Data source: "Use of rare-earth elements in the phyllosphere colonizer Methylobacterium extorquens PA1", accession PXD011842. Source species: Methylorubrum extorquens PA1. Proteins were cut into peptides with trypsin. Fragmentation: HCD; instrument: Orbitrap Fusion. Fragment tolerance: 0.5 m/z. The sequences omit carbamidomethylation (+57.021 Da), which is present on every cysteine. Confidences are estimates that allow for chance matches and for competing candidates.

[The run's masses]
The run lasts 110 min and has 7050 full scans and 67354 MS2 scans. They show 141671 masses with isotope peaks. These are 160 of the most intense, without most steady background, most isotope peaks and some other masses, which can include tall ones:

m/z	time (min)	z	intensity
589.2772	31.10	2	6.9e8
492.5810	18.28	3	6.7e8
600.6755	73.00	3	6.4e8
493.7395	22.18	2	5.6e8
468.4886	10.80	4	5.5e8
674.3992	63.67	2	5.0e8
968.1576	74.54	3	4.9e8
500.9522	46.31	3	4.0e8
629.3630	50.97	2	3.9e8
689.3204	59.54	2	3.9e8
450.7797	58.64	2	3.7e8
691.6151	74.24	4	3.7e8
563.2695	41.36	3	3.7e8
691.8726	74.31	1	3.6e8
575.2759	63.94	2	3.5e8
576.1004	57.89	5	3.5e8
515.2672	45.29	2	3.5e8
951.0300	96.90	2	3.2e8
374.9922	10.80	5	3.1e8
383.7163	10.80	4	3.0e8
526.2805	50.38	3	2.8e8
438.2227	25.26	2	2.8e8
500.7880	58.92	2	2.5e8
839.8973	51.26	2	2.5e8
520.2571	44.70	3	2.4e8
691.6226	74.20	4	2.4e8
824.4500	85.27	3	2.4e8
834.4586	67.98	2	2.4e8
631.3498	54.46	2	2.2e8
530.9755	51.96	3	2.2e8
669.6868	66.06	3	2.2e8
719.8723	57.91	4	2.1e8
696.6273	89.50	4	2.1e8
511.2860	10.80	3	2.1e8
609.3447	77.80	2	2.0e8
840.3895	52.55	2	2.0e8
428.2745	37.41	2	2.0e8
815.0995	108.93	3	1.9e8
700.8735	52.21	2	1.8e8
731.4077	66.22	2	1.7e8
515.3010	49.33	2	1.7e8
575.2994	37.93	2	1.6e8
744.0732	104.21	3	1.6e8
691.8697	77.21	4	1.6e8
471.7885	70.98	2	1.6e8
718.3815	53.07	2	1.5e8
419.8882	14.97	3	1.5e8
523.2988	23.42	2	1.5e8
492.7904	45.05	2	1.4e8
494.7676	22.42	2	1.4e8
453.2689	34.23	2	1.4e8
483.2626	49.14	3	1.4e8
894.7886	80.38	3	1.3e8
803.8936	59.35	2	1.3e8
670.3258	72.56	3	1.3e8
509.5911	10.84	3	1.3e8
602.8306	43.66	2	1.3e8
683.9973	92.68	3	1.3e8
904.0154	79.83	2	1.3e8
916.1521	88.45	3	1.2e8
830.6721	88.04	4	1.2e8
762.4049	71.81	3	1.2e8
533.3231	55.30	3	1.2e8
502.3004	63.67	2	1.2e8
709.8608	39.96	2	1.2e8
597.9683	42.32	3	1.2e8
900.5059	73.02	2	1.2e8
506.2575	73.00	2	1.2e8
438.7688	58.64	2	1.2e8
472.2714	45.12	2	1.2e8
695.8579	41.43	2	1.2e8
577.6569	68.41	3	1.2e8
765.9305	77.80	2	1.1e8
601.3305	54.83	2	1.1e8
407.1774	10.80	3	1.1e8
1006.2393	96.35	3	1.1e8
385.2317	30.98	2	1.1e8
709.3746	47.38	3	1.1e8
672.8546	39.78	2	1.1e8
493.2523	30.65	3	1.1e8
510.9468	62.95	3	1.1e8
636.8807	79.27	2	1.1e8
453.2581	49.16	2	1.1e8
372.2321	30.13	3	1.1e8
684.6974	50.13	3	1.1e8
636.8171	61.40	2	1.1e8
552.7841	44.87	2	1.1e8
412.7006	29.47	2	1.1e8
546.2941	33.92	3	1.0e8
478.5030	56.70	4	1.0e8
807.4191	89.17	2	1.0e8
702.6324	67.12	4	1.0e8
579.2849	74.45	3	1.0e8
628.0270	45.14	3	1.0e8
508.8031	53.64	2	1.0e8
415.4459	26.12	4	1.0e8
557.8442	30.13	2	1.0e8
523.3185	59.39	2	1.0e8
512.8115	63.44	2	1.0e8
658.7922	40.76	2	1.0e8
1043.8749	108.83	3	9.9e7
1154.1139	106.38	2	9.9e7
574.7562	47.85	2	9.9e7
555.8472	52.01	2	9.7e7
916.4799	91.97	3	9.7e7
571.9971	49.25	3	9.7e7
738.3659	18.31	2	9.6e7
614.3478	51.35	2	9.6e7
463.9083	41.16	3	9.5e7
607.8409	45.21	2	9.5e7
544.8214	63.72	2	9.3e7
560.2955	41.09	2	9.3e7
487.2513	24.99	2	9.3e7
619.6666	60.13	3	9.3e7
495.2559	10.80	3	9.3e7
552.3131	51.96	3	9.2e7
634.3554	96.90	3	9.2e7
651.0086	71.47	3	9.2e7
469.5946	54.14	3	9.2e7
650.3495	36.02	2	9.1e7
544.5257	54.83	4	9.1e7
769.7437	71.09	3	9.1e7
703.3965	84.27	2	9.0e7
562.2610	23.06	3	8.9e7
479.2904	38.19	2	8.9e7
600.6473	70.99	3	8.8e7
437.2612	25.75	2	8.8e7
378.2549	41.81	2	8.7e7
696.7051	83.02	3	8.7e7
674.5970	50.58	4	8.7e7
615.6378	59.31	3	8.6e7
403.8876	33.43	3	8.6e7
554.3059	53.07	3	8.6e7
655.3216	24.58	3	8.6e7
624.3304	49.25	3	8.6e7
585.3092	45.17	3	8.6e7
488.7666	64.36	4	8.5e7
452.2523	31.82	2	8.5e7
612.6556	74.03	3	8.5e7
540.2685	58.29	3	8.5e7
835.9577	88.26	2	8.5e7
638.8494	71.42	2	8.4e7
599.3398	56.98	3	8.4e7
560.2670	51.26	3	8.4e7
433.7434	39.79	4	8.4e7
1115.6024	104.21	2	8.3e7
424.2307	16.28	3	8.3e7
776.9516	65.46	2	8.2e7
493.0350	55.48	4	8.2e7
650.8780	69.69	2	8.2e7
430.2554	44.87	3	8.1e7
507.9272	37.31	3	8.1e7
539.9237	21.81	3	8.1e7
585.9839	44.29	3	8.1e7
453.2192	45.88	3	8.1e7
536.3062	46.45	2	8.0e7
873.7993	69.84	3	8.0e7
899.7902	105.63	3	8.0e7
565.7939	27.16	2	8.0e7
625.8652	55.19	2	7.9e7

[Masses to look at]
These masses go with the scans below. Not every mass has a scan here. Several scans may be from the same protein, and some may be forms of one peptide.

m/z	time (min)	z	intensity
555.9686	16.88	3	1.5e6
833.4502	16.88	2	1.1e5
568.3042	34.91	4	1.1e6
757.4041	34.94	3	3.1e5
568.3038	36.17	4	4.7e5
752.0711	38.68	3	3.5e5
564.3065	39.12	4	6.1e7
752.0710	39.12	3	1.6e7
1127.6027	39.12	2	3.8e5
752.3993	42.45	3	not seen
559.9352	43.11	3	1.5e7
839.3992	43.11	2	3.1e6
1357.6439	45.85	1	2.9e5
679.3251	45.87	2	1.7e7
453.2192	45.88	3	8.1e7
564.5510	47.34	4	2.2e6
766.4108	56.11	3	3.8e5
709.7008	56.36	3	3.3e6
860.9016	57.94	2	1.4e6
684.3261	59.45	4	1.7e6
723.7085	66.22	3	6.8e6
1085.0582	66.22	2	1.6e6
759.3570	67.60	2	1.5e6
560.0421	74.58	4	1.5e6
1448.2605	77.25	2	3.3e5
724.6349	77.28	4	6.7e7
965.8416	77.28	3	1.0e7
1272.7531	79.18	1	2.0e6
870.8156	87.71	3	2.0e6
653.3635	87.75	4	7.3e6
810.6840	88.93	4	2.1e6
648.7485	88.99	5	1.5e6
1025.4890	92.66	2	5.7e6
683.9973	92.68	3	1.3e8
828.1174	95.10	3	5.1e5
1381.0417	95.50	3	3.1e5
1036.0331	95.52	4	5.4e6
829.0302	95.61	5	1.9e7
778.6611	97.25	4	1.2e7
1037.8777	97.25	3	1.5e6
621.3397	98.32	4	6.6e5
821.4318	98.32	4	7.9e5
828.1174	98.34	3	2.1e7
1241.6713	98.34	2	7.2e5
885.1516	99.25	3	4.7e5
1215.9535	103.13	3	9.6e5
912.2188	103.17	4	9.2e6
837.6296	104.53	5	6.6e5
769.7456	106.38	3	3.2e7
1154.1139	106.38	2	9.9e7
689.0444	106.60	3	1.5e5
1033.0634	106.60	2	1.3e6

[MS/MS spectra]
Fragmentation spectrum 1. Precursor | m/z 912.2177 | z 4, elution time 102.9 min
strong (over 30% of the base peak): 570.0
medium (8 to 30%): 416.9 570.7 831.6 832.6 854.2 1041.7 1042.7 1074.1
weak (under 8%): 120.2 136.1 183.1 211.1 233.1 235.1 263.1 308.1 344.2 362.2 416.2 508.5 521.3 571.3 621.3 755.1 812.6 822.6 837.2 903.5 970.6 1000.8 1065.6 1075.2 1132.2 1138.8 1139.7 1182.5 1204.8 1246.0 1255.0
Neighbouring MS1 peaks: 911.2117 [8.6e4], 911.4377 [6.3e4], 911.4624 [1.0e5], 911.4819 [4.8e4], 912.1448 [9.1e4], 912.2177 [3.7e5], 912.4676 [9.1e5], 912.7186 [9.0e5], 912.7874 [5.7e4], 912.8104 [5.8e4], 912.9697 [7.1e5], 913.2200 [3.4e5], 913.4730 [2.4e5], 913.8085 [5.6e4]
Proposed peptide: VYFDWEDQKKQNPTGYFPYTPPLPLLYGLR
ID confidence: 90%
From: Serine--glyoxylate aminotransferase (KEC54_10185, A0AAX3WMZ9, Methylorubrum extorquens)
Annotated peaks: y4 (508.5) | y5 (621.3) | y7 (831.6) | y9 (1041.7) | y10 (1138.8) | y10 2+ (570.0) | b2 (263.1) | b16 2+ (1000.8) | b17 2+ (1074.1) | a2 (235.1) | imm(F) (120.2) | imm(Y) (136.1) | y7 13C (832.6) | y9 13C (1042.7) | y10 13C (1139.7)

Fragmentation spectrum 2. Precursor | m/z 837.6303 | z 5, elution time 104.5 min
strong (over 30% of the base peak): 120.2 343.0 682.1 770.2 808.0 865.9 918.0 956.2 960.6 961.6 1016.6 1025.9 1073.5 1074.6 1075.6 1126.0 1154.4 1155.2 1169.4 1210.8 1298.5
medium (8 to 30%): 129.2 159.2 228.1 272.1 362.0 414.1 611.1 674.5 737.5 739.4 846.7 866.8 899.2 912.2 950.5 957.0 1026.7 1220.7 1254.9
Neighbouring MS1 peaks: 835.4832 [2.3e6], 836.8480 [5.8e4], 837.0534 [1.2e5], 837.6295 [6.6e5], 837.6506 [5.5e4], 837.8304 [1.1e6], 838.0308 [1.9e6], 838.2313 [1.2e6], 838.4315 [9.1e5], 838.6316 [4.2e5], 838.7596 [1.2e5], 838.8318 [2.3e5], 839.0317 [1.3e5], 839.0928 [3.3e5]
Proposed peptide: (carb)-AIDAAGHPALLFVDGVSSIGSLPFKADEWKVDCAIAGSQK
ID confidence: 35%
From: Serine--glyoxylate aminotransferase (KEC54_10185, A0AAX3WMZ9, Methylorubrum extorquens), if the peptide is right
Annotated peaks: y3 (362.0) | y7 (674.5) | y12 2+ (682.1) | y20 2+ (1126.0) | y21 2+ (1154.4) | y22 2+ (1210.8) | y24 3+ (865.9) | y27 3+ (956.2) | y33 3+ (1169.4) | b2 (228.1) | b3 (343.0) | b4 (414.1) | b10 (960.6) | b11 (1073.5) | b12 (1220.7) | b12 2+ (611.1) | y1-H2O (129.2) | b15-H2O 2+ or y13-H2O 2+ (737.5) | imm(F) (120.2) | imm(W) (159.2) | b11 13C (1074.6)

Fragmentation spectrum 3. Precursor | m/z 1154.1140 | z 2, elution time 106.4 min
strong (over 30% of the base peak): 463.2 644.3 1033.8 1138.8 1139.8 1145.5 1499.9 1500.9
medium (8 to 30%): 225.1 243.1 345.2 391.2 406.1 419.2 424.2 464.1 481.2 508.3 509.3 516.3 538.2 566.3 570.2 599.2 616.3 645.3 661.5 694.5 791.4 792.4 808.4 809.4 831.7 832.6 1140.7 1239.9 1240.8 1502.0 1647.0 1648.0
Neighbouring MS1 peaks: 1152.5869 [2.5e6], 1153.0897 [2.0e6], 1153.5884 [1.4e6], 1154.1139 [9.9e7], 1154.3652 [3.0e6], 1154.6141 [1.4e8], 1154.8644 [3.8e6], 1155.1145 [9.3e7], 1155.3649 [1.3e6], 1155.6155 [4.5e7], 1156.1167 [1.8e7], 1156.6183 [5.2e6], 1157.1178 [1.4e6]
Relative to scan 1, the neutral mass is about 1338.63 Da lighter. Recurring here: scan 1's y4, y7, y10 and y10 2+.
Proposed peptide: QNPTGYFPYTPPLPLLYGLR
ID confidence: 90%
From: Serine--glyoxylate aminotransferase (KEC54_10185, A0AAX3WMZ9, Methylorubrum extorquens)
Annotated peaks: y3 (345.2) | y4 (508.3) | y7 (831.7) | y10 (1138.8) | y10 2+ (570.2) | y11 (1239.9) | y13 (1499.9) | y14 (1647.0) | b2 (243.1) | b6 (661.5) | b7 (808.4) | b2-H2O (225.1) | b4-NH3 (424.2) | b5-NH3 (481.2) | b6-NH3 (644.3) | b7-NH3 (791.4) | p-H2O 2+ (1145.5) | b6-NH3 13C (645.3) | b7-NH3 13C (792.4) | y7 13C (832.6) | y10 13C (1139.8) | y11 13C (1240.8) | y14 13C (1648.0)

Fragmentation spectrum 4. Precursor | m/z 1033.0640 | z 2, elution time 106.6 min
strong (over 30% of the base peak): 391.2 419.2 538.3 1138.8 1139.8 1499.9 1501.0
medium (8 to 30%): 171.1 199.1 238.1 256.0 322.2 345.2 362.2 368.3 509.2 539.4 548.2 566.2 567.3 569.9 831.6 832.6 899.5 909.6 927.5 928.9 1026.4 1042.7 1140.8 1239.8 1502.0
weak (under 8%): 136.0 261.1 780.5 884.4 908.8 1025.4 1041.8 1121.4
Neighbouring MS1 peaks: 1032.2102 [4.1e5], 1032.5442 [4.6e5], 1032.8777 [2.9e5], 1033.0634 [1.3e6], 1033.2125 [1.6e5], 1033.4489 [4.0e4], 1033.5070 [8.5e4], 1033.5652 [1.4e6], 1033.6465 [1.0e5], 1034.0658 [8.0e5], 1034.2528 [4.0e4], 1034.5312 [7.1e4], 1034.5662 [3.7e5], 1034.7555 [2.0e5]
Compared with scan 3, the neutral mass is about 242.10 Da lighter. The peaks in common include scan 3's y3, y7, y10, y10 2+, y11 and y13. Shifted by that mass: scan 3's b6 to 419.2 (b4 here), b7 to 566.2 (b5 here).
Proposed peptide: PTGYFPYTPPLPLLYGLR
ID confidence: 99%
From: Serine--glyoxylate aminotransferase (KEC54_10185, A0AAX3WMZ9, Methylorubrum extorquens)
Annotated peaks: y3 (345.2) | y7 (831.6) | y9 (1041.8) | y10 (1138.8) | y10 2+ (569.9) | y11 (1239.8) | y13 (1499.9) | b2 (199.1) | b4 (419.2) | b5 (566.2) | b8 (927.5) | b10 (1121.4) | b3-H2O (238.1) | b5-H2O (548.2) | b8-H2O (909.6) | a2 (171.1) | a4 (391.2) | a5 (538.3) | a8 (899.5) | imm(Y) (136.0) | b5 13C (567.3)

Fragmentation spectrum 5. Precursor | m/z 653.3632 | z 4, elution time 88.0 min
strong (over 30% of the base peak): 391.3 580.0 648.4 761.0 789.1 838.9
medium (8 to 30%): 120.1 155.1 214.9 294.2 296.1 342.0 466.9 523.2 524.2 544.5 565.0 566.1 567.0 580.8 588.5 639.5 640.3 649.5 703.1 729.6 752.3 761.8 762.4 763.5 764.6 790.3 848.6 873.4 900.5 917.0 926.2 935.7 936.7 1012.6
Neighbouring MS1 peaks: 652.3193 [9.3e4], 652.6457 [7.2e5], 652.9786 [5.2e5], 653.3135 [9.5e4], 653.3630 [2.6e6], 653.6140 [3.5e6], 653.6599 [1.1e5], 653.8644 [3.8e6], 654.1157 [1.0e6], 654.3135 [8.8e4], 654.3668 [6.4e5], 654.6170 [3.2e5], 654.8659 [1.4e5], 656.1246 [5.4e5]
Proposed peptide: KAIDAAGHPALLFVDGVSSIGSLPFK
ID confidence: 99%
From: Serine--glyoxylate aminotransferase (KEC54_10185, A0AAX3WMZ9, Methylorubrum extorquens)
Annotated peaks: y2 (294.2) | y3 (391.3) | y6 (648.4) | y8 (848.6) | y9 (935.7) | b4 2+ (214.9) | b8 (764.6) | b10 2+ (466.9) | b11 2+ (523.2) | b12 2+ (580.0) | b14 2+ (703.1) | b16 2+ (789.1) | b17 2+ (838.9) | b3-NH3 or y5 2+ (296.1) | imm(F) (120.1) | y6 13C (649.5) | y9 13C (936.7)

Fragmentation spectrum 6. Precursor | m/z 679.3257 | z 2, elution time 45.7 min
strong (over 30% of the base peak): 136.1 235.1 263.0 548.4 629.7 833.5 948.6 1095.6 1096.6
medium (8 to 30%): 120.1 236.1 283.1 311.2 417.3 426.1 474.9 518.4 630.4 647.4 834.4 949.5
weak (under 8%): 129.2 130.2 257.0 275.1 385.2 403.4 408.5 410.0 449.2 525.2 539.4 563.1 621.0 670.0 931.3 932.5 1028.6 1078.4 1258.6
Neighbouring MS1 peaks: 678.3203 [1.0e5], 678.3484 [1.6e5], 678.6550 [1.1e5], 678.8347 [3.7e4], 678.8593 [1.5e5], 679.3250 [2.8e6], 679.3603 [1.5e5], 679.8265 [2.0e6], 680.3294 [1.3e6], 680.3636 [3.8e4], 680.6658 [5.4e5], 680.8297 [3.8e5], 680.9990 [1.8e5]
Proposed peptide: VYFDWEDQKK
ID confidence: 99%
From: Serine--glyoxylate aminotransferase (KEC54_10185, A0AAX3WMZ9, Methylorubrum extorquens)
Annotated peaks: y2 (275.1) | y3 (403.4) | y4 (518.4) | y5 (647.4) | y6 (833.5) | y6 2+ (417.3) | y7 (948.6) | y7 2+ (474.9) | y8 (1095.6) | y8 2+ (548.4) | y9 (1258.6) | y9 2+ (629.7) | b2 (263.0) | b4 (525.2) | y1-H2O (129.2) | y1-NH3 (130.2) | y3-H2O (385.2) | y8-H2O 2+ (539.4) | y9-H2O 2+ (621.0) | a2 (235.1) | imm(F) (120.1) | imm(Y) (136.1) | y6 13C (834.4) | y7 13C (949.5) | y8 13C (1096.6)

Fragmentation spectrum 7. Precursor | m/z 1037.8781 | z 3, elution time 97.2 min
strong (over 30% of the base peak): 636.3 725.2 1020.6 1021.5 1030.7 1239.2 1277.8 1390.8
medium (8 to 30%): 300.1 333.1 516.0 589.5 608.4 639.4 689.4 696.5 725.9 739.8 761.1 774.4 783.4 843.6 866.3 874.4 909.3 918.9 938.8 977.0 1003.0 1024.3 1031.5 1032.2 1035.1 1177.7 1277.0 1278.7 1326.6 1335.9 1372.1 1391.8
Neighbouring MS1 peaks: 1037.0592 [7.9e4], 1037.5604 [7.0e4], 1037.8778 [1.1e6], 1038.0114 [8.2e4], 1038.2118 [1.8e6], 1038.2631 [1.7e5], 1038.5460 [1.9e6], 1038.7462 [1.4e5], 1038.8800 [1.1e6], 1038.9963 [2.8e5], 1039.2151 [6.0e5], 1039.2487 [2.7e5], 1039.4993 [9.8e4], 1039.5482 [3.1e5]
Proposed peptide: AIDAAGHPALLFVDGVSSIGSLPFKADEWK
ID confidence: 90%
From: Serine--glyoxylate aminotransferase (KEC54_10185, A0AAX3WMZ9, Methylorubrum extorquens)
Annotated peaks: y8 (1020.6) | y11 (1277.8) | y12 (1390.8) | y17 2+ (918.9) | y25 2+ (1335.9) | b3 (300.1) | b7 (636.3) | b11 (1030.7) | b11 2+ (516.0) | b12 (1177.7) | b12 2+ (589.5) | b15 2+ (725.2) | b16 2+ (774.4) | a7 (608.4) | p-H2O 3+ (1032.2) | y8 13C (1021.5) | b11 13C (1031.5) | y11 13C (1278.7)

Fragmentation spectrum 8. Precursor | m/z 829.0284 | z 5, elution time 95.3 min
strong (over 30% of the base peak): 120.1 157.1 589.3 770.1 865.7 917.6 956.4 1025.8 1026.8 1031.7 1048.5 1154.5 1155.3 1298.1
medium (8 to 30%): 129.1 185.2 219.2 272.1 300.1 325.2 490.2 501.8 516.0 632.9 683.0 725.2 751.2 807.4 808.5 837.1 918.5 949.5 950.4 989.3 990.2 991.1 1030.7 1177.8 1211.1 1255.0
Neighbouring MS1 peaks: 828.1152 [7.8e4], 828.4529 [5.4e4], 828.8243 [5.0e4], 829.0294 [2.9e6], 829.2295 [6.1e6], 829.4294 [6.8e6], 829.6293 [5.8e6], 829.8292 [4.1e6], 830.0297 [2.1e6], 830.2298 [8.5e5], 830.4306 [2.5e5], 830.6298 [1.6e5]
Compared with scan 7, this peptide measures about 1029.49 Da heavier. Recurring here: scan 7's b3, b11, b11 2+, b12 and b15 2+.
Proposed peptide: AIDAAGHPALLFVDGVSSIGSLPFKADEWKVDCAIAGSQK
ID confidence: 90%
From: Serine--glyoxylate aminotransferase (KEC54_10185, A0AAX3WMZ9, Methylorubrum extorquens)
Annotated peaks: y9 (949.5) | y10 (1048.5) | y18 2+ (1025.8) | y21 2+ (1154.5) | y21 3+ (770.1) | y22 2+ (1211.1) | y22 3+ (807.4) | y24 2+ (1298.1) | y24 3+ (865.7) | b2 (185.2) | b3 (300.1) | b10 (917.6) | b11 (1030.7) | b11 2+ (516.0) | b12 (1177.8) | b15 2+ (725.2) | y1-H2O (129.1) | a2 (157.1) | b12 2+ or y11 2+ (589.3) | imm(F) (120.1) | b10 13C (918.5) | y9 13C (950.4)

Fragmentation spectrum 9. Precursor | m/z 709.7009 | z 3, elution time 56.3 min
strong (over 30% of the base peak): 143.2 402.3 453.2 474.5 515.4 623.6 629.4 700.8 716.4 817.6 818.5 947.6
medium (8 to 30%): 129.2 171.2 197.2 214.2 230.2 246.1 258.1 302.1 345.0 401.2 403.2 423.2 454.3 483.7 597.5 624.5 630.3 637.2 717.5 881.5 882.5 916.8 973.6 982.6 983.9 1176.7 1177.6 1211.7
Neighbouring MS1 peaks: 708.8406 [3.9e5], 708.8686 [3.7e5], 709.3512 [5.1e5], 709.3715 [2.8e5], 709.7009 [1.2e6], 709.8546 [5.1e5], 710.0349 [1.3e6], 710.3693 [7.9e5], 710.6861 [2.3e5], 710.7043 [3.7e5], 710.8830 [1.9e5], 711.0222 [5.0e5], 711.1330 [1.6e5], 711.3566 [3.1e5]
Proposed peptide: AVMVVHN(deam)ETATGVTSNIGAVR
ID confidence: 90%
From: Serine--glyoxylate aminotransferase (KEC54_10185, A0AAX3WMZ9, Methylorubrum extorquens)
Annotated peaks: y4 (402.3) | y5 (515.4) | y5 2+ (258.1) | y6 (629.4) | y7 (716.4) | y8 (817.6) | y10 (973.6) | y13 2+ (623.6) | b2 (171.2) | b3 (302.1) | b4 (401.2) | b8 (881.5) | b9 (982.6) | b12 (1211.7) | b12-H2O 2+ (597.5) | a2 (143.2) | y4 13C (403.2) | y7 13C (717.5) | y8 13C (818.5) | b8 13C (882.5)

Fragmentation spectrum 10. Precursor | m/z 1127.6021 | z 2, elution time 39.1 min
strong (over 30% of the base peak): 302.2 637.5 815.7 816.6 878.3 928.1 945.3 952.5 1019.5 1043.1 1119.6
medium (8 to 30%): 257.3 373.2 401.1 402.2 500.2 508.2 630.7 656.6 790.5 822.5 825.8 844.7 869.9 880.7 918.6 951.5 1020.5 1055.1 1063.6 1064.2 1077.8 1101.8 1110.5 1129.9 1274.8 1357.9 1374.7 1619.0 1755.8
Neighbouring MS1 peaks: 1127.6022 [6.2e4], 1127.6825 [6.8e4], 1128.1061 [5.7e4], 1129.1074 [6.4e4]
Proposed peptide: AVMVVHNETATGVTSNIGAVRK
ID confidence: 90%
From: Serine--glyoxylate aminotransferase (KEC54_10185, A0AAX3WMZ9, Methylorubrum extorquens)
Annotated peaks: y8 (844.7) | y9 (945.3) | y11 (1101.8) | y14 (1374.7) | y17 2+ (878.3) | b3 (302.2) | b4 (401.1) | b5 (500.2) | b8 (880.7) | y14-NH3 (1357.9) | a4 (373.2) | b6 or y13 2+ (637.5) | p-NH3 2+ (1119.6)

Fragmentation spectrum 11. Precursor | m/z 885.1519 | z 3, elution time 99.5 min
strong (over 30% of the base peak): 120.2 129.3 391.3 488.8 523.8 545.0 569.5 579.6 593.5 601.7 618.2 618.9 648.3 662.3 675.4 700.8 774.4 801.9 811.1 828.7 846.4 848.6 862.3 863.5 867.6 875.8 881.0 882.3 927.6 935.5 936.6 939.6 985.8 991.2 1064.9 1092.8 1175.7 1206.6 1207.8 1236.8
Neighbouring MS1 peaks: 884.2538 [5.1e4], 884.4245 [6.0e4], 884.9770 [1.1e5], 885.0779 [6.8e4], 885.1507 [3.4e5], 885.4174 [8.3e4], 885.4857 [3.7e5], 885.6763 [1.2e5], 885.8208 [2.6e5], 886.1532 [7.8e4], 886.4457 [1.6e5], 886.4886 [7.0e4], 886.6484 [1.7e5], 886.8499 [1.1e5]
Proposed peptide: unassigned

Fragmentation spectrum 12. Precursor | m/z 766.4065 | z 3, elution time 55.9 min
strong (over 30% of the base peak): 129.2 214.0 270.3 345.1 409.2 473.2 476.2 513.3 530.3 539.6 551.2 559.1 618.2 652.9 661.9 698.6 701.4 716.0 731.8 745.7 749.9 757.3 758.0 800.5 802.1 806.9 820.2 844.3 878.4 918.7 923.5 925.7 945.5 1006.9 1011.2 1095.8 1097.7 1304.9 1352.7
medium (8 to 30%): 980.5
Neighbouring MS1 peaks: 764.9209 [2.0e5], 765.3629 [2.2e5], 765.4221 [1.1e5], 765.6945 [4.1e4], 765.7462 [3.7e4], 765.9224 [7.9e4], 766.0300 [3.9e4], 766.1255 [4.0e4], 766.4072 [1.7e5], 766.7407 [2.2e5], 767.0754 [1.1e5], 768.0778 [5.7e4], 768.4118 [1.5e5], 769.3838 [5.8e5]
Relative to scan 10, the neutral mass is about 43.01 Da heavier. Shared peaks include scan 10's y8, y9 and y17 2+. Shifted by that mass: that scan's b3 to 345.1, b8 to 923.5.
Proposed peptide: (carb)-AVMVVHNETATGVTSNIGAVRK
ID confidence: 80%
From: Serine--glyoxylate aminotransferase (KEC54_10185, A0AAX3WMZ9, Methylorubrum extorquens), if the peptide is right
Annotated peaks: y4 (473.2) | y5 (530.3) | y7 (757.3) | y8 (844.3) | y9 (945.5) | y11 2+ (551.2) | y17 2+ (878.4) | b2 (214.0) | b3 (345.1) | b8 (923.5) | b13 (1352.7)

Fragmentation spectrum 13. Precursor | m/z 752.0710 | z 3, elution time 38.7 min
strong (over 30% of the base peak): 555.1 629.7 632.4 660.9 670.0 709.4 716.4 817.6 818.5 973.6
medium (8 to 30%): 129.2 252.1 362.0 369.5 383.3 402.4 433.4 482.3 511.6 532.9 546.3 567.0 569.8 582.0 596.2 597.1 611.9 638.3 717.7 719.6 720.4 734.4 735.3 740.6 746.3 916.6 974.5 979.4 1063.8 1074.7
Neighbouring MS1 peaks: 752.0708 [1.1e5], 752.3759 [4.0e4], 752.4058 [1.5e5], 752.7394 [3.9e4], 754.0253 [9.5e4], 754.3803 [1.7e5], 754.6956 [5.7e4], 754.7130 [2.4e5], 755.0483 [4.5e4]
Compared with scan 9, the neutral mass is about 127.11 Da heavier. Shared peaks include that scan's y4, y6, y7, y8 and y10.
Proposed peptide: KAVMVVHNETATGVTSNIGAVR
ID confidence: 90%
From: Serine--glyoxylate aminotransferase (KEC54_10185, A0AAX3WMZ9, Methylorubrum extorquens)
Annotated peaks: y4 (402.4) | y6 (629.7) | y7 (716.4) | y8 (817.6) | y9 (916.6) | y10 (973.6) | y11 (1074.7) | y21 2+ (1063.8) | y21 3+ (709.4) | b7 2+ (383.3) | b13 2+ (670.0) | b14 2+ (719.6) | b11-H2O 2+ (582.0) | b12-H2O 2+ (632.4) | p-H2O 3+ (746.3) | y8 13C (818.5) | y10 13C (974.5)

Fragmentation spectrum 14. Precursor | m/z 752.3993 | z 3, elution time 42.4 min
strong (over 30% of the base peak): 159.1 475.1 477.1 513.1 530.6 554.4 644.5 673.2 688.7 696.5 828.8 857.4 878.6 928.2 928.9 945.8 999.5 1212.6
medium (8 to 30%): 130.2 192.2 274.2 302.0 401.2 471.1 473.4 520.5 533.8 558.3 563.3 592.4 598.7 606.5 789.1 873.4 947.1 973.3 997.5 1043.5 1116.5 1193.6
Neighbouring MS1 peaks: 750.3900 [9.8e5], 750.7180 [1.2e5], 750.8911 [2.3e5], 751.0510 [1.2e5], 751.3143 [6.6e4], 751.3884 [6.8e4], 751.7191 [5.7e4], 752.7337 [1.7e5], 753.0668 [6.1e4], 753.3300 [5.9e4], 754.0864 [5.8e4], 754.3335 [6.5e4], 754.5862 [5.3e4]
Compared with scan 10, this peptide measures about 0.99 Da heavier. Recurring here: that scan's b3, b4, y9 and y17 2+.
Proposed peptide: AVMVVHN(deam)ETATGVTSNIGAVRK
ID confidence: 60%
From: Serine--glyoxylate aminotransferase (KEC54_10185, A0AAX3WMZ9, Methylorubrum extorquens), if the peptide is right
Annotated peaks: y4 (473.4) | y5 (530.6) | y9 (945.8) | y17 2+ (878.6) | y18 2+ (928.2) | y20 2+ (1043.5) | b3 (302.0) | b4 (401.2) | b12 2+ (606.5) | y1-NH3 (130.2) | b12-H2O (1193.6) | a3 (274.2)

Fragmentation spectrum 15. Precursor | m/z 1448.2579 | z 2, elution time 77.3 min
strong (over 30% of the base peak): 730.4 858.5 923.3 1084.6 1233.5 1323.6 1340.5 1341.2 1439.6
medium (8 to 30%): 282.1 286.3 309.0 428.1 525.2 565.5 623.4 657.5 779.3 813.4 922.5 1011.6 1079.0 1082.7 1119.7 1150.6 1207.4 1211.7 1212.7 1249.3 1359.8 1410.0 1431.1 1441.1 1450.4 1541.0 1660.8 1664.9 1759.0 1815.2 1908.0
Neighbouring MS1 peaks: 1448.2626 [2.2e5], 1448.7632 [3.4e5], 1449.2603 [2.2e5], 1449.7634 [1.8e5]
Proposed peptide: LGLDVVVQEEEWGTGAKPEKIEEALR
ID confidence: 90%
From: Serine--glyoxylate aminotransferase (KEC54_10185, A0AAX3WMZ9, Methylorubrum extorquens)
Annotated peaks: y6 (730.4) | y7 (858.5) | y9 (1084.6) | y10 (1212.7) | y12 (1340.5) | y22 2+ (1249.3) | b10 (1082.7) | b11 (1211.7) | p-H2O 2+ (1439.6)

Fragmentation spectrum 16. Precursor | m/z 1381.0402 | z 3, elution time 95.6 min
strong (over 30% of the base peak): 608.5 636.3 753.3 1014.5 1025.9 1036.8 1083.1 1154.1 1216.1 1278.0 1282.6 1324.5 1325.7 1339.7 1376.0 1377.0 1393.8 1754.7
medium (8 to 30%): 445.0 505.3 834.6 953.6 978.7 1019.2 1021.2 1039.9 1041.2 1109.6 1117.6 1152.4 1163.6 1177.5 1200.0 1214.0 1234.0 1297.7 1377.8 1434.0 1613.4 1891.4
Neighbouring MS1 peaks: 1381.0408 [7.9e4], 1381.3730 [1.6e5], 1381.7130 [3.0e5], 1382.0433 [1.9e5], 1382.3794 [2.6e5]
Same neutral mass as scan 8, at another charge and at about the same time. Recurring here: scan 8's b12, y21 2+ and y24 2+.
Proposed peptide: AIDAAGHPALLFVDGVSSIGSLPFKADEWKVDCAIAGSQK
ID confidence: 60%
From: Serine--glyoxylate aminotransferase (KEC54_10185, A0AAX3WMZ9, Methylorubrum extorquens), if the peptide is right
Annotated peaks: y8 (834.6) | y21 2+ (1154.1) | y24 2+ (1297.7) | y26 2+ (1376.0) | y35 3+ (1234.0) | b7 (636.3) | b12 (1177.5) | b27 2+ (1325.7)

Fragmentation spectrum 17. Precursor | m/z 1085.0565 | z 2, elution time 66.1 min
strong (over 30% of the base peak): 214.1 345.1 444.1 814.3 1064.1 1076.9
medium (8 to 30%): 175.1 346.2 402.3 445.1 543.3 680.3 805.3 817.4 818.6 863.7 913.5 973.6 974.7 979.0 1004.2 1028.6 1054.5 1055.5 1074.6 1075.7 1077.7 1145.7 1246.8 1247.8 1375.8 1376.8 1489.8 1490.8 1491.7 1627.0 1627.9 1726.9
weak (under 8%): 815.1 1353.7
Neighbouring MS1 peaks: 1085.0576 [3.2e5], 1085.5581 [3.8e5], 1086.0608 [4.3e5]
Against scan 9, the neutral mass is about 42.02 Da heavier. The peaks in common include scan 9's y4, y8 and y10.
Proposed peptide: (carb)-AVMVVHNETATGVTSNIGAVR
ID confidence: 85%
From: Serine--glyoxylate aminotransferase (KEC54_10185, A0AAX3WMZ9, Methylorubrum extorquens)
Annotated peaks: y1 (175.1) | y4 (402.3) | y8 (817.4) | y10 (973.6) | y11 (1074.6) | y12 (1145.7) | y13 (1246.8) | y14 (1375.8) | y15 (1489.8) | y16 (1627.0) | y16 2+ (814.3) | y17 2+ (863.7) | y19 2+ (979.0) | b2 (214.1) | b4 (444.1) | b5 (543.3) | b6 (680.3) | b3 or y3 (345.1) | p-NH3 2+ (1076.9) | b4 13C (445.1) | y10 13C (974.7) | y13 13C (1247.8) | y15 13C (1490.8)

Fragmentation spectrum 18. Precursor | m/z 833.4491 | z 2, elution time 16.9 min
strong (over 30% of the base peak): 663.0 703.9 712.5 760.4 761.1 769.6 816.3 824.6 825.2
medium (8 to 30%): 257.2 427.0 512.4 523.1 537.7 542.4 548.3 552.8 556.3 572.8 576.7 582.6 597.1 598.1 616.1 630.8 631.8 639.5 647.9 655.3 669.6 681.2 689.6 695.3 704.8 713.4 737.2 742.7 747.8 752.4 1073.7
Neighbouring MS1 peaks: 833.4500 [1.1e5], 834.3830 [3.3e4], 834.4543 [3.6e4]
Proposed peptide: IEEALRADKNHEIK
ID confidence: 90%
From: Serine--glyoxylate aminotransferase (KEC54_10185, A0AAX3WMZ9, Methylorubrum extorquens)
Annotated peaks: y11 2+ (647.9) | b5 (556.3) | b12 2+ (703.9) | b13 2+ (760.4) | b6-NH3 (695.3) | b6 or y12 2+ (712.5) | p-H2O 2+ (824.6)

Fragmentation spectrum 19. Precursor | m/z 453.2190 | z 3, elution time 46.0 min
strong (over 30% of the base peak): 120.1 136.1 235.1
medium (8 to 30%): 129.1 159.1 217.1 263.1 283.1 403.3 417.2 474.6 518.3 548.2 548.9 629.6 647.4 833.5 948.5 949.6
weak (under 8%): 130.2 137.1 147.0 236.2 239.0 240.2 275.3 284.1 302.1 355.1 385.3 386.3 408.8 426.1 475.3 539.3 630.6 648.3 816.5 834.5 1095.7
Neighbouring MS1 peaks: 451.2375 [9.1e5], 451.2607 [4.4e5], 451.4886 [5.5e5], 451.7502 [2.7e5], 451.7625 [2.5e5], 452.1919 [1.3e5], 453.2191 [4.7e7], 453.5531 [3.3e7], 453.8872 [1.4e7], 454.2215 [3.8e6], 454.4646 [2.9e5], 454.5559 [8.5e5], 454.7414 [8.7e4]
Same neutral mass as scan 6, in a different charge state and at about the same time. Recurring here: scan 6's y4, y5, y6, y6 2+, y7, y7 2+, y8 and y8 2+.
Proposed peptide: VYFDWEDQKK
ID confidence: 99%
From: Serine--glyoxylate aminotransferase (KEC54_10185, A0AAX3WMZ9, Methylorubrum extorquens)
Annotated peaks: y1 (147.0) | y2 (275.3) | y3 (403.3) | y4 (518.3) | y5 (647.4) | y6 (833.5) | y6 2+ (417.2) | y7 (948.5) | y7 2+ (474.6) | y8 (1095.7) | y8 2+ (548.2) | b2 (263.1) | y1-H2O (129.1) | y3-H2O (385.3) | y3-NH3 (386.3) | y6-NH3 (816.5) | y8-H2O 2+ (539.3) | a2 (235.1) | imm(F) (120.1) | imm(Y) (136.1) | imm(W) (159.1) | y5 13C (648.3) | y6 13C (834.5) | y7 13C (949.6)

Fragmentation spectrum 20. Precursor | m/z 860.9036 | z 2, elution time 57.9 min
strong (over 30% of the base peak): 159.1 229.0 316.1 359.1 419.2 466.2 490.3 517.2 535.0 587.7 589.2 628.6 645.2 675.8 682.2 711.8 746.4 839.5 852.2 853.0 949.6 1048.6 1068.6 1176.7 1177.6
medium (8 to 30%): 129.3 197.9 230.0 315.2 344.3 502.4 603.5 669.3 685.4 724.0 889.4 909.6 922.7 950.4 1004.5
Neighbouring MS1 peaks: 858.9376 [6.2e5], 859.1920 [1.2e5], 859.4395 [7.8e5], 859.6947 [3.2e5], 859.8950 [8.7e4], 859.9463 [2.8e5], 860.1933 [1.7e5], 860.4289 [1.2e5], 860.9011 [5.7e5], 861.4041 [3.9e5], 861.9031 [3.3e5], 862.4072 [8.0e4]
Proposed peptide: (carb)-ADEWKVDCAIAGSQK
ID confidence: 70%
From: Serine--glyoxylate aminotransferase (KEC54_10185, A0AAX3WMZ9, Methylorubrum extorquens), if the peptide is right
Annotated peaks: y4 (419.2) | y5 (490.3) | y6 (603.5) | y9 (949.6) | y10 (1048.6) | y11 (1176.7) | y12 2+ (682.2) | y13 2+ (746.4) | b3 (359.1) | b13 2+ (724.0) | y3-H2O (344.3) | y1-H2O or y2-H2O 2+ (129.3) | p-H2O 2+ (852.2) | imm(W) (159.1) | y9 13C (950.4) | y11 13C (1177.6)

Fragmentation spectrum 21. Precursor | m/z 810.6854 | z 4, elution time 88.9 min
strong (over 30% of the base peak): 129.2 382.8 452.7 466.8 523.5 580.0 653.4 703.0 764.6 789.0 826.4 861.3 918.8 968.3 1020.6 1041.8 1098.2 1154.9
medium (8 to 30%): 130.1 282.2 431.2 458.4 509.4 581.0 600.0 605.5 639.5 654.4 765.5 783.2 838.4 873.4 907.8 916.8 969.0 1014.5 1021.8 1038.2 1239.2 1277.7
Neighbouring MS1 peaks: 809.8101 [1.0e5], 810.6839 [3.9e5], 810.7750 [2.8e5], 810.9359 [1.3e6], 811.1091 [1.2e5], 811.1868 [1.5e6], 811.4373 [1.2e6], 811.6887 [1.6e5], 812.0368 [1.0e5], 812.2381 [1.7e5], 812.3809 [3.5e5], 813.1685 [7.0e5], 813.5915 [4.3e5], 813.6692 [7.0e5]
Against scan 7, this peptide measures about 128.10 Da heavier. Shared peaks include scan 7's y8, y11 and y17 2+. Shifted by that mass, divided by the ion's charge: scan 7's b7 to 764.6 (b8 here), b11 2+ to 580.0 (b12 2+ here), b12 2+ to 653.4 (b13 2+ here), b15 2+ to 789.0 (b16 2+ here), b16 2+ to 838.4 (b17 2+ here).
Proposed peptide: KAIDAAGHPALLFVDGVSSIGSLPFKADEWK
ID confidence: 90%
From: Serine--glyoxylate aminotransferase (KEC54_10185, A0AAX3WMZ9, Methylorubrum extorquens)
Annotated peaks: y8 (1020.6) | y11 (1277.7) | y11 2+ (639.5) | y14 2+ (783.2) | y17 2+ (918.8) | y18 2+ (968.3) | y19 2+ (1041.8) | y20 2+ (1098.2) | y21 2+ (1154.9) | y23 3+ (826.4) | y29 3+ (1014.5) | y30 3+ (1038.2) | b8 (764.6) | b8 2+ (382.8) | b9 2+ (431.2) | b10 2+ (466.8) | b11 2+ (523.5) | b12 2+ (580.0) | b13 2+ (653.4) | b14 2+ (703.0) | b16 2+ (789.0) | b17 2+ (838.4) | y1-H2O (129.2) | b19-H2O 2+ (916.8) | y16 2+ or b9 (861.3) | b18-H2O 2+ or b18-NH3 2+ (873.4) | b8 13C (765.5) | y8 13C (1021.8)

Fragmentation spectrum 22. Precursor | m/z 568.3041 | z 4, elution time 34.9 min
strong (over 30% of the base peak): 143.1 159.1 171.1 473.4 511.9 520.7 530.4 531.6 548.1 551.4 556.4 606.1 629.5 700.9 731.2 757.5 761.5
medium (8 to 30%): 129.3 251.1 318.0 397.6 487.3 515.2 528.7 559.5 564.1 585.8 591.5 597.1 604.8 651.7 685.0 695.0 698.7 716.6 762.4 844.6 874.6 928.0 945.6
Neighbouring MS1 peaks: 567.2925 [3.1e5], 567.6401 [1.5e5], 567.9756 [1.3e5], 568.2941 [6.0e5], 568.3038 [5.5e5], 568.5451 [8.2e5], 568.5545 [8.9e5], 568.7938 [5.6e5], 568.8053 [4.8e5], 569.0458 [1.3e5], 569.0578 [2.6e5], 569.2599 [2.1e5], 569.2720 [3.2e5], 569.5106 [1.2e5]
Proposed peptide: AVM(ox)VVHNETATGVTSNIGAVRK
ID confidence: 90%
From: Serine--glyoxylate aminotransferase (KEC54_10185, A0AAX3WMZ9, Methylorubrum extorquens)
Annotated peaks: y4 (473.4) | y5 (530.4) | y7 (757.5) | y8 (844.6) | y9 (945.6) | y11 2+ (551.4) | y19 3+ (651.7) | y20 3+ (700.9) | b2 (171.1) | b12-H2O 2+ (604.8) | a2 (143.1) | b11 2+ or y17 3+ (585.8) | p-H2O 4+ (564.1)

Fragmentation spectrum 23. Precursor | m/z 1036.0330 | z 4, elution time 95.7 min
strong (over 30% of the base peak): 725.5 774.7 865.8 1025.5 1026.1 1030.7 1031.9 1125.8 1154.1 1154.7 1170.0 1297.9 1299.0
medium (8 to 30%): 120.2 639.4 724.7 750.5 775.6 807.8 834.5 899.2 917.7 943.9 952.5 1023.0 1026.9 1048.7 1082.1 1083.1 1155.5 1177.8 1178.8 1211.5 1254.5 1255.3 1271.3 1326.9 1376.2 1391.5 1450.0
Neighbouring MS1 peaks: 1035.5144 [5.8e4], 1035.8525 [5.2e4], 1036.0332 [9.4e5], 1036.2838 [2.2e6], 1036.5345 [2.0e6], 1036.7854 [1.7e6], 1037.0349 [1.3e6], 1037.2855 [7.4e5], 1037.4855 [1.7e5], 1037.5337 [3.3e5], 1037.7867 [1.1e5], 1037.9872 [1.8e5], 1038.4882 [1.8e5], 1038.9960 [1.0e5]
The same neutral mass as scan 8, at another charge and at about the same time. The peaks in common include scan 8's b11, b12, y10, y18 2+, y21 2+, y22 3+, y24 2+ and y24 3+.
Proposed peptide: AIDAAGHPALLFVDGVSSIGSLPFKADEWKVDCAIAGSQK
ID confidence: 90%
From: Serine--glyoxylate aminotransferase (KEC54_10185, A0AAX3WMZ9, Methylorubrum extorquens)
Annotated peaks: y8 (834.5) | y10 (1048.7) | y18 2+ (1025.5) | y19 2+ (1082.1) | y20 2+ (1125.8) | y21 2+ (1154.1) | y22 3+ (807.8) | y23 2+ (1254.5) | y24 2+ (1297.9) | y24 3+ (865.8) | y26 2+ (1376.2) | b10 (917.7) | b11 (1030.7) | b12 (1177.8) | b16 2+ (774.7) | p-H2O 4+ (1031.9) | imm(F) (120.2)

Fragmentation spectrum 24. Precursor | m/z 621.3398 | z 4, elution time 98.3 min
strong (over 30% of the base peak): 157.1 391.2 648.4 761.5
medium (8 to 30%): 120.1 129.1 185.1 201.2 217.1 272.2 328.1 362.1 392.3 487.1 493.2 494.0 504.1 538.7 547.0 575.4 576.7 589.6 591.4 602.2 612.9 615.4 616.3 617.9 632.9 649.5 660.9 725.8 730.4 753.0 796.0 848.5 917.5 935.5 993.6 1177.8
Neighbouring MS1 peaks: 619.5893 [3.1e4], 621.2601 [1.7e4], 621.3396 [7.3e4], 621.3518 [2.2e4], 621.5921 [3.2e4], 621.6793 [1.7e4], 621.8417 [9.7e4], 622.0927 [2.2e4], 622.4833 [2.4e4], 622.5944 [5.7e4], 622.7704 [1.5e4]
Relative to scan 5, this peptide measures about 128.09 Da lighter. Recurring here: scan 5's y3, y6, y8 and y9.
Proposed peptide: AIDAAGHPALLFVDGVSSIGSLPFK
ID confidence: 90%
From: Serine--glyoxylate aminotransferase (KEC54_10185, A0AAX3WMZ9, Methylorubrum extorquens)
Annotated peaks: y3 (391.2) | y5 (591.4) | y6 (648.4) | y7 (761.5) | y8 (848.5) | y9 (935.5) | b2 (185.1) | b10 (917.5) | b12 (1177.8) | b12 2+ (589.6) | y1-H2O (129.1) | a2 (157.1) | a3 (272.2) | imm(F) (120.1) | y3 13C (392.3) | y6 13C (649.5)

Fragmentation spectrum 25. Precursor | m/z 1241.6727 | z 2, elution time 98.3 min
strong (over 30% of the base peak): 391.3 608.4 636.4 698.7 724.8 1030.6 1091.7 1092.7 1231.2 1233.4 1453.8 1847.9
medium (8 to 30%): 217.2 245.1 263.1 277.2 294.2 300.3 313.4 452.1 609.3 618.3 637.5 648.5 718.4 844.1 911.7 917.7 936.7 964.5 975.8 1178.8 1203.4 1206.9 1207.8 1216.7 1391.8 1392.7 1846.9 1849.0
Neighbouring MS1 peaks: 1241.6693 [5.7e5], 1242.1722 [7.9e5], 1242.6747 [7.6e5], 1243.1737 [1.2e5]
Compared with scan 5, this peptide measures about 128.09 Da lighter. Shared peaks include that scan's y2, y3 and y6. Shifted by that mass, divided by the ion's charge: that scan's b8 to 636.4 (b7 here), b16 2+ to 724.8 (b15 2+ here).
Proposed peptide: AIDAAGHPALLFVDGVSSIGSLPFK
ID confidence: 90%
From: Serine--glyoxylate aminotransferase (KEC54_10185, A0AAX3WMZ9, Methylorubrum extorquens)
Annotated peaks: y2 (294.2) | y3 (391.3) | y6 (648.5) | y11 (1091.7) | y12 (1206.9) | y18 (1846.9) | b3 (300.3) | b7 (636.4) | b11 (1030.6) | b14 (1391.8) | b15 2+ (724.8) | y2-NH3 (277.2) | b7-H2O (618.3) | a7 (608.4) | b10 or y9-H2O (917.7) | b7 13C (637.5) | b14 13C (1392.7)

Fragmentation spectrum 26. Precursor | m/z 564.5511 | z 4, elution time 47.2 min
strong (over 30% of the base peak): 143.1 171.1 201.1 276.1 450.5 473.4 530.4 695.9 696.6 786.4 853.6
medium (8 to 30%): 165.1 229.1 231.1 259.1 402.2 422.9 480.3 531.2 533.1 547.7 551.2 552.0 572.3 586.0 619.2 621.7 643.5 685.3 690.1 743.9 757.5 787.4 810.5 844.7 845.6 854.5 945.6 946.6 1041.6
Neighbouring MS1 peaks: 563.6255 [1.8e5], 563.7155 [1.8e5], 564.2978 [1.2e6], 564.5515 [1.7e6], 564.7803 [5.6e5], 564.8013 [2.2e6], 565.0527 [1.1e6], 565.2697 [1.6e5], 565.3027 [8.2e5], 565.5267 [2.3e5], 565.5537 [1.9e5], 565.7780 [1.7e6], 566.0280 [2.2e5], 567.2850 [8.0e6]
Against scan 9, this peptide measures about 128.09 Da heavier. Shared peaks include scan 9's b2. Shifted by that mass: scan 9's y4 to 530.4 (y5 here), y5 to 643.5 (y6 here), y6 to 757.5 (y7 here), y7 to 844.7 (y8 here), y8 to 945.6 (y9 here).
Proposed peptide: AVMVVHN(deam)ETATGVTSNIGAVRK
ID confidence: 80%
Other contenders: AVMVVHNETATGVTSN(deam)IGAVRK [5%]
From: Serine--glyoxylate aminotransferase (KEC54_10185, A0AAX3WMZ9, Methylorubrum extorquens)
Annotated peaks (best match): y3 (402.2) | y4 (473.4) | y5 (530.4) | y6 (643.5) | y7 (757.5) | y8 (844.7) | y8 2+ (422.9) | y9 (945.6) | y11 2+ (551.2) | y17 3+ (586.0) | y20 3+ (695.9) | b2 (171.1) | a2 (143.1) | y18 3+ or b6-H2O (619.2) | y5 13C (531.2) | y8 13C (845.6) | y9 13C (946.6)

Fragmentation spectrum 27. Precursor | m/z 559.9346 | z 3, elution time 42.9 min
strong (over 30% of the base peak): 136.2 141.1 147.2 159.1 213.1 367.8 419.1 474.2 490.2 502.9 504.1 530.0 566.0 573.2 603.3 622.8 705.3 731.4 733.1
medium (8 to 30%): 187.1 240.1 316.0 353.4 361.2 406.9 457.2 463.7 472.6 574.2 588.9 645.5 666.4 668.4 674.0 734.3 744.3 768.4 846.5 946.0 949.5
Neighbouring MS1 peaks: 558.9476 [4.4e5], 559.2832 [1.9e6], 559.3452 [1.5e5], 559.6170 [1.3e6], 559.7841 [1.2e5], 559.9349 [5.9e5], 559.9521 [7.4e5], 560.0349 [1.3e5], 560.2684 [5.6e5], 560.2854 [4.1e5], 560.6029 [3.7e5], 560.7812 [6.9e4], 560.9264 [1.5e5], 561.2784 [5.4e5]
Proposed peptide: ADEWKVDCAIAGSQK
ID confidence: 99%
From: Serine--glyoxylate aminotransferase (KEC54_10185, A0AAX3WMZ9, Methylorubrum extorquens)
Annotated peaks: y1 (147.2) | y4 (419.1) | y5 (490.2) | y6 (603.3) | y9 (949.5) | y11 2+ (588.9) | b2 (187.1) | b8 2+ (502.9) | b3 or b5 2+ (316.0) | imm(W) (159.1)

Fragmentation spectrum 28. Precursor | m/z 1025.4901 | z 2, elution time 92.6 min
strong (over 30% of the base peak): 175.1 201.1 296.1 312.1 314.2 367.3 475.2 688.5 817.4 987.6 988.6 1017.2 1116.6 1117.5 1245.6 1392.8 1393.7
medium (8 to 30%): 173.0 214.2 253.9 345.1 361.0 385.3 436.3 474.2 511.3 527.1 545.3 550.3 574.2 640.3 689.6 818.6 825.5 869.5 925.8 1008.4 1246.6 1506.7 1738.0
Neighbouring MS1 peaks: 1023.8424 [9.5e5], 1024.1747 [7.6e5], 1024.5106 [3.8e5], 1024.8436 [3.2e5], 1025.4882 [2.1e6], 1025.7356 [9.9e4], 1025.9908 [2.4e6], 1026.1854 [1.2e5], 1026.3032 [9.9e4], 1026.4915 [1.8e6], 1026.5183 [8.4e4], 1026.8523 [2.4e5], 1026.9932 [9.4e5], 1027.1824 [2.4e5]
Proposed peptide: EALACLFEEGLENVYHR
ID confidence: 99%
From: Serine--glyoxylate aminotransferase (KEC54_10185, A0AAX3WMZ9, Methylorubrum extorquens)
Annotated peaks: y1 (175.1) | y2 (312.1) | y3 (475.2) | y4 (574.2) | y5 (688.5) | y6 (817.4) | y8 (987.6) | y9 (1116.6) | y10 (1245.6) | y11 (1392.8) | y15 2+ (925.8) | b2 (201.1) | b3 (314.2) | b4 (385.3) | b5 (545.3) | b3-H2O (296.1) | b4-H2O (367.3) | b5-H2O (527.1) | b6-H2O (640.3) | a2 (173.0) | y5 13C (689.6) | y10 13C (1246.6)

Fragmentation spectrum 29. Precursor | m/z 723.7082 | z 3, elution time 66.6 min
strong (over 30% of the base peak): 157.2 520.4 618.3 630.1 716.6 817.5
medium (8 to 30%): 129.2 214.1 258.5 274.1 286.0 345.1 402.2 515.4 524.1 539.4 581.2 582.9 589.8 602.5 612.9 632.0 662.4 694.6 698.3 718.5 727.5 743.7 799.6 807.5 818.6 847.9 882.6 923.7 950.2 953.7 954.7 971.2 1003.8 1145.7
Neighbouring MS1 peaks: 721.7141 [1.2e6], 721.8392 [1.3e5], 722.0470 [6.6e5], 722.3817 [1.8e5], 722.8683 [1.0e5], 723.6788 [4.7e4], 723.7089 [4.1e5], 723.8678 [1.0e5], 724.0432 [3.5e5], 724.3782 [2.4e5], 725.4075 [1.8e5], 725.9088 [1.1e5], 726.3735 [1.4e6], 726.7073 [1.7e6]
Proposed peptide: (carb)-AVMVVHNETATGVTSNIGAVR
ID confidence: 35%
From: Serine--glyoxylate aminotransferase (KEC54_10185, A0AAX3WMZ9, Methylorubrum extorquens), if the peptide is right
Annotated peaks: y2 (274.1) | y4 (402.2) | y5 (515.4) | y5 2+ (258.5) | y7 (716.6) | y8 (817.5) | y12 (1145.7) | b2 (214.1) | b8 (923.7) | b14 2+ (727.5) | y1-H2O (157.2) | y7-H2O (698.3) | b6-H2O (662.4) | b10-H2O 2+ (539.4) | b11-H2O 2+ (589.8) | b12-H2O 2+ (618.3) | b3 or y3 (345.1) | y8 13C (818.6)

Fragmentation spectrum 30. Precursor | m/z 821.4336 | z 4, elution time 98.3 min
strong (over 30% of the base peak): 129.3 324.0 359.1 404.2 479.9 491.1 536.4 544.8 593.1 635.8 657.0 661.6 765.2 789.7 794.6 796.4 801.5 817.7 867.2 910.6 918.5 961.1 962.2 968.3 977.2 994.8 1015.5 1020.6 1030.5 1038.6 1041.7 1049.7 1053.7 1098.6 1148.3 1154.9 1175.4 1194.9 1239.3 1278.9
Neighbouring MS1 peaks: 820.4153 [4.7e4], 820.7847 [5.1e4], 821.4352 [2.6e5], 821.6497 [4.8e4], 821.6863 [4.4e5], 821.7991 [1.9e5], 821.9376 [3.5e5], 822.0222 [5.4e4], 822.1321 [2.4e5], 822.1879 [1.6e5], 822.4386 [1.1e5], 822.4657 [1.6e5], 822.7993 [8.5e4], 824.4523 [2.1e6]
Proposed peptide: no confident match

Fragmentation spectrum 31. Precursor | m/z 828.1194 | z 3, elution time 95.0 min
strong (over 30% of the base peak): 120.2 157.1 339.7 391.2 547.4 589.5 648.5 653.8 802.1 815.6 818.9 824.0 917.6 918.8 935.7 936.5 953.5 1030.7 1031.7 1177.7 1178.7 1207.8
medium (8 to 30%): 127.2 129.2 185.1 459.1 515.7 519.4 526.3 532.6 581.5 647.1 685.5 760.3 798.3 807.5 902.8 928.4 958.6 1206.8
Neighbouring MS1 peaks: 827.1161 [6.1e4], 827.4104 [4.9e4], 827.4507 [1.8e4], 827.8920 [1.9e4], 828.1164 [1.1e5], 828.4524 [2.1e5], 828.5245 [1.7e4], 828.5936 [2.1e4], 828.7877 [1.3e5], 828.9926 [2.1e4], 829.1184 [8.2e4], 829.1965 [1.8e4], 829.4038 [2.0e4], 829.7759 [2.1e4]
Same neutral mass as scan 25, in a different charge state, but 3 min earlier. Recurring here: scan 25's b11, y3, y6 and y12.
Proposed peptide: AIDAAGHPALLFVDGVSSIGSLPFK
ID confidence: 90%
From: Serine--glyoxylate aminotransferase (KEC54_10185, A0AAX3WMZ9, Methylorubrum extorquens)
Annotated peaks: y3 (391.2) | y6 (648.5) | y9 (935.7) | y12 (1206.8) | y13 2+ (653.8) | b2 (185.1) | b10 (917.6) | b11 (1030.7) | b12 (1177.7) | b12 2+ (589.5) | y1-H2O (129.2) | a2 (157.1) | imm(F) (120.2) | b11 13C (1031.7) | b12 13C (1178.7)

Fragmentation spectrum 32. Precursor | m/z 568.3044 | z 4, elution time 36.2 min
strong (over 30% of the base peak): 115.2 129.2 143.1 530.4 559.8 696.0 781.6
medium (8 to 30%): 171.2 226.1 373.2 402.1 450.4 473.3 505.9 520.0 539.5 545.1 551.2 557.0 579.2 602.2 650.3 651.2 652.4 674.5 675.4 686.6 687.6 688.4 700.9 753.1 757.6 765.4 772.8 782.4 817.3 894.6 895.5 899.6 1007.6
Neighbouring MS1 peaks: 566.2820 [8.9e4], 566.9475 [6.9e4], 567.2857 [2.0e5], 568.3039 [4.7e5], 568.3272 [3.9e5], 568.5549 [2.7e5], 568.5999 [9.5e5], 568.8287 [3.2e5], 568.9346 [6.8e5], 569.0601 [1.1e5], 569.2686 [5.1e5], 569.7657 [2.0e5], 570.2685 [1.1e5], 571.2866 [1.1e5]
Same precursor as scan 22. Shared peaks include that scan's b2, y4, y5, y11 2+ and y20 3+.
Proposed peptide: AVM(ox)VVHNETATGVTSNIGAVRK
ID confidence: 90%
From: Serine--glyoxylate aminotransferase (KEC54_10185, A0AAX3WMZ9, Methylorubrum extorquens)
Annotated peaks: y4 (473.3) | y5 (530.4) | y11 2+ (551.2) | y12 2+ (602.2) | y20 3+ (700.9) | b2 (171.2) | b18 2+ (899.6) | y1-H2O (129.2) | a2 (143.1) | y7 or b15 2+ (757.6)

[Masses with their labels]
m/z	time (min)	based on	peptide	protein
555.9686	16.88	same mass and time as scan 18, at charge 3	IEEALRADKNHEIK	Serine--glyoxylate aminotransferase (A0AAX3WMZ9)
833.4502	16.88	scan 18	IEEALRADKNHEIK	Serine--glyoxylate aminotransferase (A0AAX3WMZ9)
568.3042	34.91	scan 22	AVM(ox)VVHNETATGVTSNIGAVRK	Serine--glyoxylate aminotransferase (A0AAX3WMZ9)
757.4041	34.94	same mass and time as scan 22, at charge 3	AVM(ox)VVHNETATGVTSNIGAVRK	Serine--glyoxylate aminotransferase (A0AAX3WMZ9)
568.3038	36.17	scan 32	AVM(ox)VVHNETATGVTSNIGAVRK	Serine--glyoxylate aminotransferase (A0AAX3WMZ9)
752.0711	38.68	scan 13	KAVMVVHNETATGVTSNIGAVR	Serine--glyoxylate aminotransferase (A0AAX3WMZ9)
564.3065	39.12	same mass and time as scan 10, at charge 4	AVMVVHNETATGVTSNIGAVRK	Serine--glyoxylate aminotransferase (A0AAX3WMZ9)
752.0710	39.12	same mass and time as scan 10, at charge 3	AVMVVHNETATGVTSNIGAVRK	Serine--glyoxylate aminotransferase (A0AAX3WMZ9)
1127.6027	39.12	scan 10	AVMVVHNETATGVTSNIGAVRK	Serine--glyoxylate aminotransferase (A0AAX3WMZ9)
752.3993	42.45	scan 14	AVMVVHN(deam)ETATGVTSNIGAVRK (uncertain)	Serine--glyoxylate aminotransferase (A0AAX3WMZ9), if the peptide is right
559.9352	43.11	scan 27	ADEWKVDCAIAGSQK	Serine--glyoxylate aminotransferase (A0AAX3WMZ9)
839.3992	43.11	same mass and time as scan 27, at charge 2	ADEWKVDCAIAGSQK	Serine--glyoxylate aminotransferase (A0AAX3WMZ9)
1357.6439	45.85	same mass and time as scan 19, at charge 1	VYFDWEDQKK	Serine--glyoxylate aminotransferase (A0AAX3WMZ9)
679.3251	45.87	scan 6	VYFDWEDQKK	Serine--glyoxylate aminotransferase (A0AAX3WMZ9)
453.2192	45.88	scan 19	VYFDWEDQKK	Serine--glyoxylate aminotransferase (A0AAX3WMZ9)
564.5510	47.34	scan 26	AVMVVHN(deam)ETATGVTSNIGAVRK (site uncertain)	Serine--glyoxylate aminotransferase (A0AAX3WMZ9)
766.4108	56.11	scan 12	(carb)-AVMVVHNETATGVTSNIGAVRK (uncertain)	Serine--glyoxylate aminotransferase (A0AAX3WMZ9), if the peptide is right
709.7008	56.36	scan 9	AVMVVHN(deam)ETATGVTSNIGAVR	Serine--glyoxylate aminotransferase (A0AAX3WMZ9)
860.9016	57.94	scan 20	(carb)-ADEWKVDCAIAGSQK (uncertain)	Serine--glyoxylate aminotransferase (A0AAX3WMZ9), if the peptide is right
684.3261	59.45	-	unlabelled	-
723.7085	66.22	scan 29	(carb)-AVMVVHNETATGVTSNIGAVR (only a guess)	Serine--glyoxylate aminotransferase (A0AAX3WMZ9), if the peptide is right
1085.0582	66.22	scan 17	(carb)-AVMVVHNETATGVTSNIGAVR	Serine--glyoxylate aminotransferase (A0AAX3WMZ9)
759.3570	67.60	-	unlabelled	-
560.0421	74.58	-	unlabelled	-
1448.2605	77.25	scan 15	LGLDVVVQEEEWGTGAKPEKIEEALR	Serine--glyoxylate aminotransferase (A0AAX3WMZ9)
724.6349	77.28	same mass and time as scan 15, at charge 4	LGLDVVVQEEEWGTGAKPEKIEEALR	Serine--glyoxylate aminotransferase (A0AAX3WMZ9)
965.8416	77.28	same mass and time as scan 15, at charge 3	LGLDVVVQEEEWGTGAKPEKIEEALR	Serine--glyoxylate aminotransferase (A0AAX3WMZ9)
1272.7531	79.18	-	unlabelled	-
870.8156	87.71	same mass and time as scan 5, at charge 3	KAIDAAGHPALLFVDGVSSIGSLPFK	Serine--glyoxylate aminotransferase (A0AAX3WMZ9)
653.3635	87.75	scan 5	KAIDAAGHPALLFVDGVSSIGSLPFK	Serine--glyoxylate aminotransferase (A0AAX3WMZ9)
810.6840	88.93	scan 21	KAIDAAGHPALLFVDGVSSIGSLPFKADEWK	Serine--glyoxylate aminotransferase (A0AAX3WMZ9)
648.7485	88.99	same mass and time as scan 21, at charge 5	KAIDAAGHPALLFVDGVSSIGSLPFKADEWK	Serine--glyoxylate aminotransferase (A0AAX3WMZ9)
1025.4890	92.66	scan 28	EALACLFEEGLENVYHR	Serine--glyoxylate aminotransferase (A0AAX3WMZ9)
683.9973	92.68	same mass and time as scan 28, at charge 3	EALACLFEEGLENVYHR	Serine--glyoxylate aminotransferase (A0AAX3WMZ9)
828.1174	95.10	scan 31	AIDAAGHPALLFVDGVSSIGSLPFK	Serine--glyoxylate aminotransferase (A0AAX3WMZ9)
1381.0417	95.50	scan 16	AIDAAGHPALLFVDGVSSIGSLPFKADEWKVDCAIAGSQK (uncertain)	Serine--glyoxylate aminotransferase (A0AAX3WMZ9), if the peptide is right
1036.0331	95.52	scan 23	AIDAAGHPALLFVDGVSSIGSLPFKADEWKVDCAIAGSQK	Serine--glyoxylate aminotransferase (A0AAX3WMZ9)
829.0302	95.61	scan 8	AIDAAGHPALLFVDGVSSIGSLPFKADEWKVDCAIAGSQK	Serine--glyoxylate aminotransferase (A0AAX3WMZ9)
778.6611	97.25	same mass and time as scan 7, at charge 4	AIDAAGHPALLFVDGVSSIGSLPFKADEWK	Serine--glyoxylate aminotransferase (A0AAX3WMZ9)
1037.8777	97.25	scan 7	AIDAAGHPALLFVDGVSSIGSLPFKADEWK	Serine--glyoxylate aminotransferase (A0AAX3WMZ9)
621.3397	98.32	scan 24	AIDAAGHPALLFVDGVSSIGSLPFK	Serine--glyoxylate aminotransferase (A0AAX3WMZ9)
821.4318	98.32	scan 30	unlabelled	-
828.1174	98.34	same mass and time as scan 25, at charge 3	AIDAAGHPALLFVDGVSSIGSLPFK	Serine--glyoxylate aminotransferase (A0AAX3WMZ9)
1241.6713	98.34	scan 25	AIDAAGHPALLFVDGVSSIGSLPFK	Serine--glyoxylate aminotransferase (A0AAX3WMZ9)
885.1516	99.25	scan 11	unlabelled	-
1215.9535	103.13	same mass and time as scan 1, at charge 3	VYFDWEDQKKQNPTGYFPYTPPLPLLYGLR	Serine--glyoxylate aminotransferase (A0AAX3WMZ9)
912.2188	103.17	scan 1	VYFDWEDQKKQNPTGYFPYTPPLPLLYGLR	Serine--glyoxylate aminotransferase (A0AAX3WMZ9)
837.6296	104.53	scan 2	(carb)-AIDAAGHPALLFVDGVSSIGSLPFKADEWKVDCAIAGSQK (only a guess)	Serine--glyoxylate aminotransferase (A0AAX3WMZ9), if the peptide is right
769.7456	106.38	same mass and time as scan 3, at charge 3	QNPTGYFPYTPPLPLLYGLR	Serine--glyoxylate aminotransferase (A0AAX3WMZ9)
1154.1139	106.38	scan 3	QNPTGYFPYTPPLPLLYGLR	Serine--glyoxylate aminotransferase (A0AAX3WMZ9)
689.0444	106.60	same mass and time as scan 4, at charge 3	PTGYFPYTPPLPLLYGLR	Serine--glyoxylate aminotransferase (A0AAX3WMZ9)
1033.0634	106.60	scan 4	PTGYFPYTPPLPLLYGLR	Serine--glyoxylate aminotransferase (A0AAX3WMZ9)

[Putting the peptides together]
- Scans 1, 3, 4, 5, 6, 7, 8, 9, 10, 13, 15, 17, 18, 19, 21, 22, 23, 24, 25, 26, 27, 28, 31 and 32: 16 peptides of Serine--glyoxylate aminotransferase (KEC54_10185, A0AAX3WMZ9, Methylorubrum extorquens). These scans cover residues 106-201 and 235-281 of its 402 residues. Scans 2, 12, 14, 16, 20 and 29 may belong here too.